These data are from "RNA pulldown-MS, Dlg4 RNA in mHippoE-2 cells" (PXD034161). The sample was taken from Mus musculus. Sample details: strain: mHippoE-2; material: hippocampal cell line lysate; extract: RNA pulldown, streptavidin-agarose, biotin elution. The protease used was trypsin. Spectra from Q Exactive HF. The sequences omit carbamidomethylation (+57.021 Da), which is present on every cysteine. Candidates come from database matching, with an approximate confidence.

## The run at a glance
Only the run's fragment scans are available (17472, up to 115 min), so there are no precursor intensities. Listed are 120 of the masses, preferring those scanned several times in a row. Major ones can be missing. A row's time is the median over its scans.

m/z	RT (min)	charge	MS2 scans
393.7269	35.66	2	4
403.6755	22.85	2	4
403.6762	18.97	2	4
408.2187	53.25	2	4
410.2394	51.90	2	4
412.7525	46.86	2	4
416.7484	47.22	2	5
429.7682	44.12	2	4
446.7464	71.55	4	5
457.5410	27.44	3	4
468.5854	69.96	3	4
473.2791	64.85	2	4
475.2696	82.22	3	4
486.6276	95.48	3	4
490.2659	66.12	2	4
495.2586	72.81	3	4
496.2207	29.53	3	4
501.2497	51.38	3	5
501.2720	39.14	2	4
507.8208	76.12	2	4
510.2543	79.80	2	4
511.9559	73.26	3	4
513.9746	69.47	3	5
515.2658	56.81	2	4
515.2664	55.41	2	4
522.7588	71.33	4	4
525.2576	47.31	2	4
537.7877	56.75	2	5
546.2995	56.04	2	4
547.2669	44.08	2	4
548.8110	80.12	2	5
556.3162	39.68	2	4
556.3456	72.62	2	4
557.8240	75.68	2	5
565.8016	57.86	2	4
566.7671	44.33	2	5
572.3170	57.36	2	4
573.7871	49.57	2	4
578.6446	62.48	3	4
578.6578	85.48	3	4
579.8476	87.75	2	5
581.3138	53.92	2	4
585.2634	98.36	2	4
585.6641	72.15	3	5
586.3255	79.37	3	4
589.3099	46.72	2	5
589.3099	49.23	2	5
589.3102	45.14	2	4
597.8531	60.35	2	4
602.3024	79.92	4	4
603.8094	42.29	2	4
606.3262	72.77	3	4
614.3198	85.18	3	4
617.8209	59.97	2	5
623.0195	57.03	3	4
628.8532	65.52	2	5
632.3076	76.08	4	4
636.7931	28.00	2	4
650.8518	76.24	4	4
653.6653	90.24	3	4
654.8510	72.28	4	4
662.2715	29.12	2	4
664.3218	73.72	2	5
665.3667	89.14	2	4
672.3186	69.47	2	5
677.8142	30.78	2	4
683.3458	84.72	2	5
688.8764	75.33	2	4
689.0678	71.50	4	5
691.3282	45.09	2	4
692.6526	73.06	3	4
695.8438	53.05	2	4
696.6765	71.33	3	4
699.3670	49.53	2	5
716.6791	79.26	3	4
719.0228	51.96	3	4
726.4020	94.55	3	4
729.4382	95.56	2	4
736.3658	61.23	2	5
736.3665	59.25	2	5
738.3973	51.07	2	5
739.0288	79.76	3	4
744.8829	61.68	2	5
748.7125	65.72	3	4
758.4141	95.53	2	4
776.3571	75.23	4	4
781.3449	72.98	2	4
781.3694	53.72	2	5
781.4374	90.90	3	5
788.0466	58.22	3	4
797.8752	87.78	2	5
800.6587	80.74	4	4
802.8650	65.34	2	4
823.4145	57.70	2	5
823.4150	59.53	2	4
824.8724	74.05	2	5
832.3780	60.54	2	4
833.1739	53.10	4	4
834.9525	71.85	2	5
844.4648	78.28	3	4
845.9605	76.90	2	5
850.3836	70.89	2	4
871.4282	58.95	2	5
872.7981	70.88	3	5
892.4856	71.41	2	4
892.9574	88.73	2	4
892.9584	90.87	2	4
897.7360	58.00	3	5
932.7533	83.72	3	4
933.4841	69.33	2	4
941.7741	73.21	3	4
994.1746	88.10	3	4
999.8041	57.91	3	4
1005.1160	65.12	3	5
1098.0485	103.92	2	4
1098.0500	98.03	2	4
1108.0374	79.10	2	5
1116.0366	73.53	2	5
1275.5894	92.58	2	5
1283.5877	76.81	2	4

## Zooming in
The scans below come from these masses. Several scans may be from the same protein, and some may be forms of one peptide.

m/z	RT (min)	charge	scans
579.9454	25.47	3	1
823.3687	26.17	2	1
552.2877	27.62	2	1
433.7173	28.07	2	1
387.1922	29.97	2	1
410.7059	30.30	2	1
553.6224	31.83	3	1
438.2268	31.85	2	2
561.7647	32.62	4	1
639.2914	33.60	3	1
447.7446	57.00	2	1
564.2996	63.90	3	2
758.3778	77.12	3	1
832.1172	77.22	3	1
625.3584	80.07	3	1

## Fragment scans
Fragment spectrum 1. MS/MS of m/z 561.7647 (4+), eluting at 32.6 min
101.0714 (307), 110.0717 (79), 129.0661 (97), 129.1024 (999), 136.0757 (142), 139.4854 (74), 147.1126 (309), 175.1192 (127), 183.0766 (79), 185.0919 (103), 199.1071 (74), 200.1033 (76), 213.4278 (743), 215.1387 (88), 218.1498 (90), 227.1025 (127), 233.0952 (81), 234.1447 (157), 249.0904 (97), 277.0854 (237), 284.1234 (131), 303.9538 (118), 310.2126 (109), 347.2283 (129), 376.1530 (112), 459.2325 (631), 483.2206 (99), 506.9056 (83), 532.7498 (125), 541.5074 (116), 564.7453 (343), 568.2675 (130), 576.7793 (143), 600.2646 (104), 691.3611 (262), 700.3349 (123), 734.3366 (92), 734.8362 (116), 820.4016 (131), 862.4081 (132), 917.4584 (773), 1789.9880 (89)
Possible peptides:
1. M[+15.9949]EVDKPEPADAQPEDTKEAK [0.99]
Protein: Histone acetyltransferase p300 (Ep300, B2RWS6)
Assignments: 101.07 [Imm-Q]; 129.10 [y1-H2O]; 147.11 [y1]; 218.15 [y2]; 249.09 [a2]; 277.09 [b2]; 284.12 [internal PAD]; 376.15 [b3]; 459.23 [y8²⁺]; 483.22 [internal PADAQ]; 564.75 [b10²⁺]; 600.26 [b11²⁺]; 691.36 [y6]; 700.33 [y13²⁺]; 820.40 [y7]; 917.46 [y8]

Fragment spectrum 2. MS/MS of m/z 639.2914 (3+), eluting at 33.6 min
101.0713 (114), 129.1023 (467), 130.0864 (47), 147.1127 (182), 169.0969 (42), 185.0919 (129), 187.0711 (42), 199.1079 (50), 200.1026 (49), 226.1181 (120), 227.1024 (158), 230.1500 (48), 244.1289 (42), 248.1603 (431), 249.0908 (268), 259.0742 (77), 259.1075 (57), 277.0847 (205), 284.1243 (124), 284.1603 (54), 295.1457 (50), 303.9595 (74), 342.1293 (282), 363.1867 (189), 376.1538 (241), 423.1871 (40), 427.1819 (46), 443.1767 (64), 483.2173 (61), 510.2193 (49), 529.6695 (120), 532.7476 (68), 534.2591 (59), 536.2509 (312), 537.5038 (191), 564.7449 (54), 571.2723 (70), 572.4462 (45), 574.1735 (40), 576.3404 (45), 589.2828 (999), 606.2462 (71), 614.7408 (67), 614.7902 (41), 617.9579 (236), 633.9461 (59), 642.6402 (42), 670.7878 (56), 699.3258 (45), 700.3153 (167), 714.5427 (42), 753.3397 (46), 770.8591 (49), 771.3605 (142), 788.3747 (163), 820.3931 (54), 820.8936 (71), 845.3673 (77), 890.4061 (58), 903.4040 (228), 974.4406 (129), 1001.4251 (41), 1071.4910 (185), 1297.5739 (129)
Against scan 1, this peptide measures about 328.18 Da lighter. The peaks in common include that scan's b2, b3, b10²⁺ and y1. Shifted by that mass, divided by the ion's charge: scan 1's y6 to 363.19 (y3 here), y8 to 589.28 (y5 here), y8²⁺ to 295.15 (y5²⁺ here), y13²⁺ to 536.25 (y10²⁺ here).
Possible peptides:
1. M[+15.9949]EVDKPEPADAQPEDTK [0.99]
Protein: Histone acetyltransferase p300 (Ep300, B2RWS6)
Assignments: 101.07 [Imm-Q]; 129.10 [y1-H2O]; 130.09 [y1-NH3]; 147.11 [y1]; 169.10 [internal PA]; 187.07 [internal AD]; 199.11 [internal PE-CO]; 200.10 [internal AQ]; 226.12 [internal QP]; 227.10 [internal PE]; 230.15 [y2-H2O]; 244.13 [internal DK]; 248.16 [y2]; 249.09 [a2]; 259.07 [b2-H2O]; 277.08 [b2]; 284.12 [internal PAD]; 295.15 [y5²⁺]; 342.13 [internal PED]; 363.19 [y3]; 376.15 [b3]; 423.19 [b7²⁺]; 427.18 [b4-CH4SO]; 443.18 [internal PEDT]; 483.22 [internal PADAQ]; 510.22 [internal PEPAD]; 536.25 [y10²⁺]; 564.74 [b10²⁺]; 571.27 [y5-H2O]; 589.28 [y5]; 617.96 [precursor-CH4SO³⁺]; 699.33 [y6-H2O]; 700.32 [y6-NH3]; 770.86 [y14²⁺]; 788.37 [y7]; 820.39 [y15²⁺]; 820.89 [y15²⁺+i]; 845.37 [b7]; 903.40 [y8]; 974.44 [y9]; 1071.49 [y10]

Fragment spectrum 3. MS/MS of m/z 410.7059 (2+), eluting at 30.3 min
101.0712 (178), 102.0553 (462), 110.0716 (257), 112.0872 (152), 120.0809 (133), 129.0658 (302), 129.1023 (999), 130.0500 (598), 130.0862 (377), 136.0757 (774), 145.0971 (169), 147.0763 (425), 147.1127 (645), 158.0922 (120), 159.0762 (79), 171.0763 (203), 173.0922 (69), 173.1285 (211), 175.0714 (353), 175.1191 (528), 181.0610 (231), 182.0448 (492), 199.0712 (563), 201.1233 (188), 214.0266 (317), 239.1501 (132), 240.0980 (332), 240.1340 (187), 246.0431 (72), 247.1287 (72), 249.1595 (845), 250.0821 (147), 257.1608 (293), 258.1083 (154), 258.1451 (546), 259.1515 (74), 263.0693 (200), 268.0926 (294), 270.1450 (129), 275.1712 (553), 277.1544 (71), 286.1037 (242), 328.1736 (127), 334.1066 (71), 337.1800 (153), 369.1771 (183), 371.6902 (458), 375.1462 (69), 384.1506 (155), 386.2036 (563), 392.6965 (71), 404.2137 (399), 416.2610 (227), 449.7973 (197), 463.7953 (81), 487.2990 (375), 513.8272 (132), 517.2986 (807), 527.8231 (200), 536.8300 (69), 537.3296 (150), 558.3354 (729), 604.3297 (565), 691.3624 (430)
Possible peptides:
1. [+42.0106]-SSSIEQK [0.99]
Protein: PHD finger protein 6 (Phf6, Q9D4J7)
Assignments: 101.07 [Imm-Q]; 102.06 [a1]; 129.10 [y1-H2O]; 130.05 [b1]; 130.09 [y1-NH3]; 147.11 [y1]; 199.07 [b2-H2O]; 257.16 [y2-H2O]; 258.15 [y2-NH3]; 259.15 [y4²⁺]; 275.17 [y2]; 286.10 [b3-H2O]; 337.18 [y6-H2O²⁺]; 386.20 [y3-H2O]; 404.21 [y3]; 517.30 [y4]; 604.33 [y5]; 691.36 [y6]
Likely also present: DM[+15.9949]AAAAVR (2+, m/z 410.70): 175.12 [y1]; 263.07 [b2]; 334.11 [b3]; 416.26 [y4]; 487.30 [y5]; 558.34 [y6]

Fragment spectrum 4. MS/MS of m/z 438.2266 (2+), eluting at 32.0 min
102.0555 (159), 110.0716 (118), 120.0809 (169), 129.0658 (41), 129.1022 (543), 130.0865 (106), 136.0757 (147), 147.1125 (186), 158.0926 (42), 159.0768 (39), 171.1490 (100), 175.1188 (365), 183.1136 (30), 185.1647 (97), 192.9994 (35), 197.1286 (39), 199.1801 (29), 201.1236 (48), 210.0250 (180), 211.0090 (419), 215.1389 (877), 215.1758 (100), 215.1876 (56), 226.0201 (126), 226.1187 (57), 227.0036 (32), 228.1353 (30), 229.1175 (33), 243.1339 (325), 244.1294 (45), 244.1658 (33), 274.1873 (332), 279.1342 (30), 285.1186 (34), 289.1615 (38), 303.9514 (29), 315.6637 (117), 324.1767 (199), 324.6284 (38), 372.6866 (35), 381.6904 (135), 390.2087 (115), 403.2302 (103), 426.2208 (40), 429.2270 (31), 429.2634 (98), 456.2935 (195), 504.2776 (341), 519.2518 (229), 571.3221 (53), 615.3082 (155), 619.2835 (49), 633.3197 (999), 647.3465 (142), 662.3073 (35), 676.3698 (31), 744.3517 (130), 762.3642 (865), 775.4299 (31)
Possible peptides:
1. LEETEVR [0.99]
Protein: Cell cycle and apoptosis regulator protein 2 (Ccar2, Q8VDP4)
Assignments: 102.06 [Imm-E]; 158.09 [y1-NH3]; 175.12 [y1]; 201.12 [internal EV-CO]; 215.14 [a2]; 229.12 [internal EV]; 243.13 [b2]; 244.13 [y4-NH3²⁺]; 274.19 [y2]; 403.23 [y3]; 504.28 [y4]; 615.31 [y5-H2O]; 633.32 [y5]; 744.35 [y6-H2O]; 762.36 [y6]

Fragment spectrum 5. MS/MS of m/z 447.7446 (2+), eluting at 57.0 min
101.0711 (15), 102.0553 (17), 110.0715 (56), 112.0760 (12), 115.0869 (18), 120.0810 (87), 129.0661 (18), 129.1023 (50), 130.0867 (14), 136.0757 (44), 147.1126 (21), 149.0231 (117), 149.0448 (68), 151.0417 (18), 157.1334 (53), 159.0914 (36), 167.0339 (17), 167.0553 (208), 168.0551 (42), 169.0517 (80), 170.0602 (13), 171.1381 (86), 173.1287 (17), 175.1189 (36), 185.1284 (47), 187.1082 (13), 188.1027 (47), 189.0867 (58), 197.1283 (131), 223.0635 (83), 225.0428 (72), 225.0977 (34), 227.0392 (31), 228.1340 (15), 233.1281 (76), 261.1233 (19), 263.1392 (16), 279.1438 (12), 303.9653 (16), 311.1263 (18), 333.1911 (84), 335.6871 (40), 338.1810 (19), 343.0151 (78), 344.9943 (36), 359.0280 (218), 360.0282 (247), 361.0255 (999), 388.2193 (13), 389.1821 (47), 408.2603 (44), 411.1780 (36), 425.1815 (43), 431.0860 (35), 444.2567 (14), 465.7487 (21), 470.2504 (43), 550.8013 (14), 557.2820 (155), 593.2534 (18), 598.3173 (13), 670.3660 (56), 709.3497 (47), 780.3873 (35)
Possible peptides:
1. [-17.0265]-QIISHWK [0.99]
Protein: Histone acetyltransferase p300 (Ep300, B2RWS6) (or a close relative)
Assignments: 101.07 [Imm-Q]; 110.07 [Imm-H]; 129.10 [y1-H2O]; 130.09 [y1-NH3]; 147.11 [y1]; 159.09 [Imm-W]; 197.13 [a2]; 279.14 [y4²⁺]; 333.19 [y2]; 335.69 [y5²⁺]; 470.25 [y3]; 557.28 [y4]; 670.37 [y5]

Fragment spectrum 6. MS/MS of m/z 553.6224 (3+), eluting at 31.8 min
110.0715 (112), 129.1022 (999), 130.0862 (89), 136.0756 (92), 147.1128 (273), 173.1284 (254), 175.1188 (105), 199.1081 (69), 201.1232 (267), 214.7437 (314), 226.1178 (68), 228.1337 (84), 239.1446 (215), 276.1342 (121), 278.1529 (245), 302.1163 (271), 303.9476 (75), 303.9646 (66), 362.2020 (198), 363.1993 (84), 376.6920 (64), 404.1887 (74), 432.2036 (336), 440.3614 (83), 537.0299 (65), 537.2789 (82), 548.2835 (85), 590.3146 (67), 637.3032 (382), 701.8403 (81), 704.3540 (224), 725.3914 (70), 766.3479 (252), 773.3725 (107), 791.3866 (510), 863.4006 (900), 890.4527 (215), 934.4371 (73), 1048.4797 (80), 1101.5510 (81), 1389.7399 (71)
Possible peptides:
1. KKPGM[+15.9949]PNVSNDLSQK [0.99]
Protein: Histone acetyltransferase p300 (Ep300, B2RWS6)
Assignments: 129.10 [b2²⁺]; 130.09 [y1-NH3]; 147.11 [y1]; 302.12 [internal PGM[+15.9949]]; 362.20 [y3]; 376.69 [b7-NH3²⁺]; 590.31 [y5]; 701.84 [y13²⁺]; 704.35 [y6]; 773.37 [y7-H2O]; 791.39 [y7]; 890.45 [y8]; 1101.55 [y10]

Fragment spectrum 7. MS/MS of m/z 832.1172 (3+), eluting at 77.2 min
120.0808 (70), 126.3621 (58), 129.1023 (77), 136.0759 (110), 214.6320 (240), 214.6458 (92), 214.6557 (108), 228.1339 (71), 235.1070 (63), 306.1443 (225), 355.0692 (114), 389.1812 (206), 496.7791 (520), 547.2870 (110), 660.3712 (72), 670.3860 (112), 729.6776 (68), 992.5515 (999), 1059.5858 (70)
Possible peptides:
1. AYAALGLPYQVNQIPPQPQVQAK [0.90]
Protein: Histone acetyltransferase p300 (Ep300, B2RWS6)
Assignments: 129.10 [y1-H2O]; 136.08 [Imm-Y]; 228.13 [internal QV]; 235.11 [b2]; 306.14 [b3]; 389.18 [internal PYQ]; 496.78 [y9²⁺]; 547.29 [b6]; 660.37 [b7]; 670.39 [y6]; 992.55 [y9]; 1059.59 [y19²⁺]

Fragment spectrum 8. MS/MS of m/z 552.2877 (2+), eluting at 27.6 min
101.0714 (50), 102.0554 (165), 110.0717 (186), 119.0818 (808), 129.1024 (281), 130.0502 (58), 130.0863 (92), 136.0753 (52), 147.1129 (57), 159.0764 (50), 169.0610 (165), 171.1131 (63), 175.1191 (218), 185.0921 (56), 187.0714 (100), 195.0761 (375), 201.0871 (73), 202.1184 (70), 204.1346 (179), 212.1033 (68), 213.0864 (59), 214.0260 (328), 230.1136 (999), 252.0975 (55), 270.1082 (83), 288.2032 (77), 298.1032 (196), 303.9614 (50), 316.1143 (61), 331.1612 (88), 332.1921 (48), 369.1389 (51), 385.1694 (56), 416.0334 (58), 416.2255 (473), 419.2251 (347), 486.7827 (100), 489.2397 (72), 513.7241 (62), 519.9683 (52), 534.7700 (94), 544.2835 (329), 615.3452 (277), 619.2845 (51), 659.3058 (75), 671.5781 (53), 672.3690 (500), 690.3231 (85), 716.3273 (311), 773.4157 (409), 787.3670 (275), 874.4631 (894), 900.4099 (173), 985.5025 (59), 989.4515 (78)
Possible peptides:
1. TQTTGPVSQGK [0.99]
Protein: Histone acetyltransferase p300 (Ep300, B2RWS6)
Assignments: 101.07 [Imm-Q]; 129.10 [y1-H2O]; 130.09 [y1-NH3]; 147.11 [y1]; 159.08 [internal TG]; 202.12 [a2]; 204.13 [y2]; 212.10 [b2-H2O]; 213.09 [b2-NH3]; 230.11 [b2]; 331.16 [b3]; 332.19 [y3]; 419.23 [y4]; 615.35 [y6]; 672.37 [y7]; 773.42 [y8]; 874.46 [y9]; 985.50 [y10-NH3]

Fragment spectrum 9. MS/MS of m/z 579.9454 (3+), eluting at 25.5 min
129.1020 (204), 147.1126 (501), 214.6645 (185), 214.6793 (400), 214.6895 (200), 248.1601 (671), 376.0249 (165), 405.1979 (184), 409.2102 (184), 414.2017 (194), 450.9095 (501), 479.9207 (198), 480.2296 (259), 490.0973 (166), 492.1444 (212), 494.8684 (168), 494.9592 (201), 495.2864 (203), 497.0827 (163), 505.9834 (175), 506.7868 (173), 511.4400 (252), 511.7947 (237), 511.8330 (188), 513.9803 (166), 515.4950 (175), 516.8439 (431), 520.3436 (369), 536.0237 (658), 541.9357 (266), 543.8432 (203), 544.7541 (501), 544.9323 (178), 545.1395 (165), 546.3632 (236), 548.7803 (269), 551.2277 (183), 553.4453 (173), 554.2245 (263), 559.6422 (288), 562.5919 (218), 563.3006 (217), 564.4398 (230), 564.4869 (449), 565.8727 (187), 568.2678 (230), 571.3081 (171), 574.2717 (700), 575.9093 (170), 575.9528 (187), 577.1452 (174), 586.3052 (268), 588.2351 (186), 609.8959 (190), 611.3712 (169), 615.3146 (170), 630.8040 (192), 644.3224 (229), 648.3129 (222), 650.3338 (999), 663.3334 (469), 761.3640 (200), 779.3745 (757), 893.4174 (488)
Possible peptides:
1. KREENTSNESTDVTK [0.90]
Protein: Histone acetyltransferase p300 (Ep300, B2RWS6)
Assignments: 129.10 [y1-H2O]; 147.11 [y1]; 248.16 [y2]; 414.20 [b7-H2O²⁺]; 480.23 [b8²⁺]; 544.75 [b9²⁺]; 563.30 [y5]; 574.27 [precursor-NH3³⁺]; 650.33 [y6]; 761.36 [y7-H2O]; 779.37 [y7]; 893.42 [y8]

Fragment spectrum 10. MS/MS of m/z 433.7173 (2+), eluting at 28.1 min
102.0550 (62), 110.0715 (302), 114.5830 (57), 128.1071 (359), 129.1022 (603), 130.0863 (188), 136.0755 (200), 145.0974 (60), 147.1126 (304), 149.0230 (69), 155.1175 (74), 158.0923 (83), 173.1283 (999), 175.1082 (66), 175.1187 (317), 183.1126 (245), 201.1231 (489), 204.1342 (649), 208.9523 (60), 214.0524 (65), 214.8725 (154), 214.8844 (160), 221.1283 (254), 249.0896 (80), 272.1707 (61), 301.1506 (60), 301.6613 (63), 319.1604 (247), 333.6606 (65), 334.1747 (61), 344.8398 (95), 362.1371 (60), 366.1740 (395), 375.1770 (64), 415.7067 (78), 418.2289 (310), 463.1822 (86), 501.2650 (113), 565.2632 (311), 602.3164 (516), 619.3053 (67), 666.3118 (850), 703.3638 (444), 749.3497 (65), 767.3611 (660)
Possible peptides:
1. VTTM[+15.9949]VDGK [0.99]
Protein: E3 ubiquitin-protein ligase TRIM56 (Trim56, Q80VI1)
Assignments: 129.10 [y1-H2O]; 130.09 [y1-NH3]; 147.11 [y1]; 173.13 [a2]; 183.11 [b2-H2O]; 201.12 [b2]; 204.13 [y2]; 249.09 [internal TM[+15.9949]]; 301.15 [y3-H2O]; 301.66 [y6-CH4SO²⁺]; 319.16 [y3]; 333.66 [y6²⁺]; 362.14 [internal M[+15.9949]VD]; 375.18 [y7-H2O²⁺]; 418.23 [y4]; 463.18 [internal TM[+15.9949]VD]; 501.27 [y5-CH4SO]; 565.26 [y5]; 602.32 [y6-CH4SO]; 666.31 [y6]; 703.36 [y7-CH4SO]; 749.35 [y7-H2O]; 767.36 [y7]

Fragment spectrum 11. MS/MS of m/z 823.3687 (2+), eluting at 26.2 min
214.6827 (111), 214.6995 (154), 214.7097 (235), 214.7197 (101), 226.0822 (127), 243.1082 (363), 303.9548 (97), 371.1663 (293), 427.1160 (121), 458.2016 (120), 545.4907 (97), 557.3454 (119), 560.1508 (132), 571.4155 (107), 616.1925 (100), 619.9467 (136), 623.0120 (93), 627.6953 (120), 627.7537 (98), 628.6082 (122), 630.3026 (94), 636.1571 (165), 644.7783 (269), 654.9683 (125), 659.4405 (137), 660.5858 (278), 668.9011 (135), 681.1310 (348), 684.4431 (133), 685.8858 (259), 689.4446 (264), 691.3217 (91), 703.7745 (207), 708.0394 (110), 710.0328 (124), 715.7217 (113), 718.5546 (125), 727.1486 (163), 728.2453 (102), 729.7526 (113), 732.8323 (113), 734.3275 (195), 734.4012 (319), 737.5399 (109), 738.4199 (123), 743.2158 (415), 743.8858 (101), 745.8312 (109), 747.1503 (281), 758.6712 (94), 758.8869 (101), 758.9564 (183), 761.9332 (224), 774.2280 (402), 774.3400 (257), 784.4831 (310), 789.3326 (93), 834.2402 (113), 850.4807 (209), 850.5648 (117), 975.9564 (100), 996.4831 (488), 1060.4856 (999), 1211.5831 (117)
Possible peptides:
1. NQQSQPSGQSPQGM[+15.9949]R [0.90]
Protein: Histone acetyltransferase p300 (Ep300, B2RWS6)
Assignments: 226.08 [b2-NH3]; 243.11 [b2]; 371.17 [b3]; 458.20 [b4]; 691.32 [y6]; 996.48 [y10-CH4SO]; 1060.49 [y10]; 1211.58 [y12-CH4SO]

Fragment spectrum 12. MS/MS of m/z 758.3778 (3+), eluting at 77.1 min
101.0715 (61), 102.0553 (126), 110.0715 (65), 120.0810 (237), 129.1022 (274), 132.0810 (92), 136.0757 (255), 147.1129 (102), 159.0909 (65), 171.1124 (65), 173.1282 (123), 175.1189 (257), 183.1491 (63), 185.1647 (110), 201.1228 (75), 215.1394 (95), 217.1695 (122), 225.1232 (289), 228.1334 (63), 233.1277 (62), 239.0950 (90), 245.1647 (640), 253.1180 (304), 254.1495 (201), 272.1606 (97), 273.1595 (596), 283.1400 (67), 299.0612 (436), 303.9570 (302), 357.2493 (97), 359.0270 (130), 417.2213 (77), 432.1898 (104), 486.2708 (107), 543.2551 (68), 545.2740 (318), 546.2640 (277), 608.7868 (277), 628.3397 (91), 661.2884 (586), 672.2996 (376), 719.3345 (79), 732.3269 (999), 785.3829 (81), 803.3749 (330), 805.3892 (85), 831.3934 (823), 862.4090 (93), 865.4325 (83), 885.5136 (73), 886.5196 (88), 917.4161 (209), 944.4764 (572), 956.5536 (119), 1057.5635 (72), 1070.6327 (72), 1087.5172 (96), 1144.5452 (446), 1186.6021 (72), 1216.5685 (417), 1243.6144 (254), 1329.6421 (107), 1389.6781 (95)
Possible peptides:
1. ITGLCPYGPQEILVADEQNR [0.99]
Protein: E3 ubiquitin-protein ligase TRIM56 (Trim56, Q80VI1)
Assignments: 101.07 [Imm-Q]; 102.06 [Imm-E]; 136.08 [Imm-Y]; 171.11 [internal GL]; 175.12 [y1]; 215.14 [b2]; 254.15 [b3-H2O]; 272.16 [b3]; 283.14 [internal GPQ]; 417.22 [y3]; 432.19 [internal TGLC]; 543.26 [internal PYGPQ]; 545.27 [b5]; 546.26 [y4]; 661.29 [y5]; 672.30 [internal PYGPQE]; 732.33 [y6]; 805.39 [b7]; 831.39 [y7]; 862.41 [b8]; 944.48 [y8]; 1057.56 [y9]; 1087.52 [b10]; 1186.60 [y10]; 1216.57 [b11]; 1329.64 [b12]

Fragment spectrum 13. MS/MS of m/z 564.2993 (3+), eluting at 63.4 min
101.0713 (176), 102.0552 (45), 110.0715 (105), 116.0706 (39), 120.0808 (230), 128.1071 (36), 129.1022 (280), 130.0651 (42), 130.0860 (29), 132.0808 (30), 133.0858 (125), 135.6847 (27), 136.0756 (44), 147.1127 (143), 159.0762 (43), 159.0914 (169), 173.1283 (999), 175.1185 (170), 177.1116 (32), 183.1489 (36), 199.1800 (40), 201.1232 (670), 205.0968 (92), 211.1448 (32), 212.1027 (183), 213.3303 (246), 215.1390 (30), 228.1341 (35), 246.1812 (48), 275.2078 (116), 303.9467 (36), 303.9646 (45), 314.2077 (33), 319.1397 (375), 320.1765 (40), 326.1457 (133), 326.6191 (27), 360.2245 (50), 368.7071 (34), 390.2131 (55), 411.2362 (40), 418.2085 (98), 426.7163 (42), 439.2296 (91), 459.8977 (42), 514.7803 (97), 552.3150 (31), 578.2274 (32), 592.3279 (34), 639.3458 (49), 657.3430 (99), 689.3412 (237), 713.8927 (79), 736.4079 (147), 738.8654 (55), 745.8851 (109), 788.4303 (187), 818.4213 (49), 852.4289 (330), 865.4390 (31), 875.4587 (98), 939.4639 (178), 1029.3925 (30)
Possible peptides:
1. TVLPNNLSPFAM[+15.9949]DKK [0.99]
Protein: Histone acetyltransferase p300 (Ep300, B2RWS6)
Assignments: 120.08 [Imm-F]; 129.10 [y1-H2O]; 130.09 [y1-NH3]; 147.11 [y1]; 173.13 [a2]; 183.15 [internal LP-CO]; 201.12 [b2]; 211.14 [internal LP]; 212.10 [internal PN]; 228.13 [internal NL]; 275.21 [y2]; 314.21 [b3]; 326.15 [internal PNN]; 418.21 [y7-NH3²⁺]; 426.72 [y7²⁺]; 439.23 [internal LPNN]; 459.90 [y12³⁺]; 578.23 [internal PFAM[+15.9949]D]; 639.35 [b6]; 657.34 [y12-CH4SO²⁺]; 689.34 [y12²⁺]; 713.89 [y13-CH4SO²⁺]; 745.89 [y13²⁺]; 788.43 [y7-CH4SO]; 852.43 [y7]; 875.46 [y8-CH4SO]; 939.46 [y8]

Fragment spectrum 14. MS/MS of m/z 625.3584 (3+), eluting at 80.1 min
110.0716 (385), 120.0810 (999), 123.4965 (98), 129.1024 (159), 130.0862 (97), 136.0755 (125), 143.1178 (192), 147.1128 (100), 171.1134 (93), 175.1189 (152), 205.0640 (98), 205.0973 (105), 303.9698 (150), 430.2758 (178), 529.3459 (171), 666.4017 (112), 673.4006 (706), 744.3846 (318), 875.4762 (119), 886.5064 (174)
Possible peptides:
1. GLVPHNGSLINVGSLLQR [0.90]
Protein: Cell cycle and apoptosis regulator protein 2 (Ccar2, Q8VDP4)
Assignments: 110.07 [Imm-H]; 143.12 [a2]; 171.11 [b2]; 175.12 [y1]; 529.35 [y4]; 673.40 [y6]; 744.38 [b8-H2O]; 875.48 [b9]; 886.51 [y8]

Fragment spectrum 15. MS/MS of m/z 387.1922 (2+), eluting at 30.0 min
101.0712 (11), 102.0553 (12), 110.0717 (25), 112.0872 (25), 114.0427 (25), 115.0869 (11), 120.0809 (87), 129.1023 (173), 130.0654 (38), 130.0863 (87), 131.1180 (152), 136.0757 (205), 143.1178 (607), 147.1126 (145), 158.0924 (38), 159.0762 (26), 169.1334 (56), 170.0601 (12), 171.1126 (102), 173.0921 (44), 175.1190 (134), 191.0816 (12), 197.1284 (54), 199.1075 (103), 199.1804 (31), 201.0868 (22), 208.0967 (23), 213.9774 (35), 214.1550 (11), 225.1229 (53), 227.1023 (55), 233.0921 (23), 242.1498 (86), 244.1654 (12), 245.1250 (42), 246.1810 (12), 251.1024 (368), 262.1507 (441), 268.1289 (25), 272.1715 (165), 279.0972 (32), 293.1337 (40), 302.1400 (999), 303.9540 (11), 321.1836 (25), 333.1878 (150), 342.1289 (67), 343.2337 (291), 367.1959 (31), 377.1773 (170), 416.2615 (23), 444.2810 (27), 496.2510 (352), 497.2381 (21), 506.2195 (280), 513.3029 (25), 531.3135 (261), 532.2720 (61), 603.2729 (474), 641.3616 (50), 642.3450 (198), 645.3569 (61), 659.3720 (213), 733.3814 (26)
Possible peptides:
1. GLPEDSR [0.98]
Protein: PHD finger protein 6 (Phf6, Q9D4J7) (or a close relative)
Assignments: 102.06 [Imm-E]; 112.09 [Imm-R-NH3]; 143.12 [a2]; 158.09 [y1-NH3]; 171.11 [b2]; 175.12 [y1]; 199.11 [internal PE-CO]; 227.10 [internal PE]; 245.13 [y2-NH3]; 262.15 [y2]; 293.13 [y5-H2O²⁺]; 302.14 [y5²⁺]; 342.13 [internal PED]; 377.18 [y3]; 506.22 [y4]; 603.27 [y5]

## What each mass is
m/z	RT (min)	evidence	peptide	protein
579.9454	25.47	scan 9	KREENTSNESTDVTK	Ep300
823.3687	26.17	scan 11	NQQSQPSGQSPQGM[+15.9949]R	Ep300
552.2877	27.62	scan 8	TQTTGPVSQGK	Ep300
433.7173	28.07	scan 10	VTTM[+15.9949]VDGK	Trim56
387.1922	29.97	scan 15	GLPEDSR	Phf6 (or a close relative)
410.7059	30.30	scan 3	[+42.0106]-SSSIEQK	Phf6
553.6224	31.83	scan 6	KKPGM[+15.9949]PNVSNDLSQK	Ep300
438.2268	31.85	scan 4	LEETEVR	Ccar2
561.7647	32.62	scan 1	M[+15.9949]EVDKPEPADAQPEDTKEAK	Ep300
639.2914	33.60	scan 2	M[+15.9949]EVDKPEPADAQPEDTK	Ep300
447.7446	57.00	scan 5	[-17.0265]-QIISHWK	Ep300 (or a close relative)
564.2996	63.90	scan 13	TVLPNNLSPFAM[+15.9949]DKK	Ep300
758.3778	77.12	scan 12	ITGLCPYGPQEILVADEQNR	Trim56
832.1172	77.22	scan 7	AYAALGLPYQVNQIPPQPQVQAK	Ep300
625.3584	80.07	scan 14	GLVPHNGSLINVGSLLQR	Ccar2

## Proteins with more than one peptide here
- Scans 1, 2, 5, 6, 7, 8, 9, 11 and 13: 9 peptides of Histone acetyltransferase p300 (Ep300, B2RWS6). These scans cover residues 279-293, 399-405, 468-505, 981-1000, 1527-1541, 1568-1582 and 1891-1901 of its 2412 residues. 1 of the peptides could also come from a close relative.
- Scans 3 and 15: 2 peptides of PHD finger protein 6 (Phf6, Q9D4J7). These scans cover residues 2-8 and 174-180 of its 364 residues. 1 of the peptides could also come from a close relative.
- Scans 4 and 14: 2 peptides of Cell cycle and apoptosis regulator protein 2 (Ccar2, Q8VDP4). These scans cover residues 667-673 and 800-817 of its 922 residues.
- Scans 10 and 12: 2 peptides of E3 ubiquitin-protein ligase TRIM56 (Trim56, Q80VI1). These scans cover residues 489-508 and 706-713 of its 734 residues.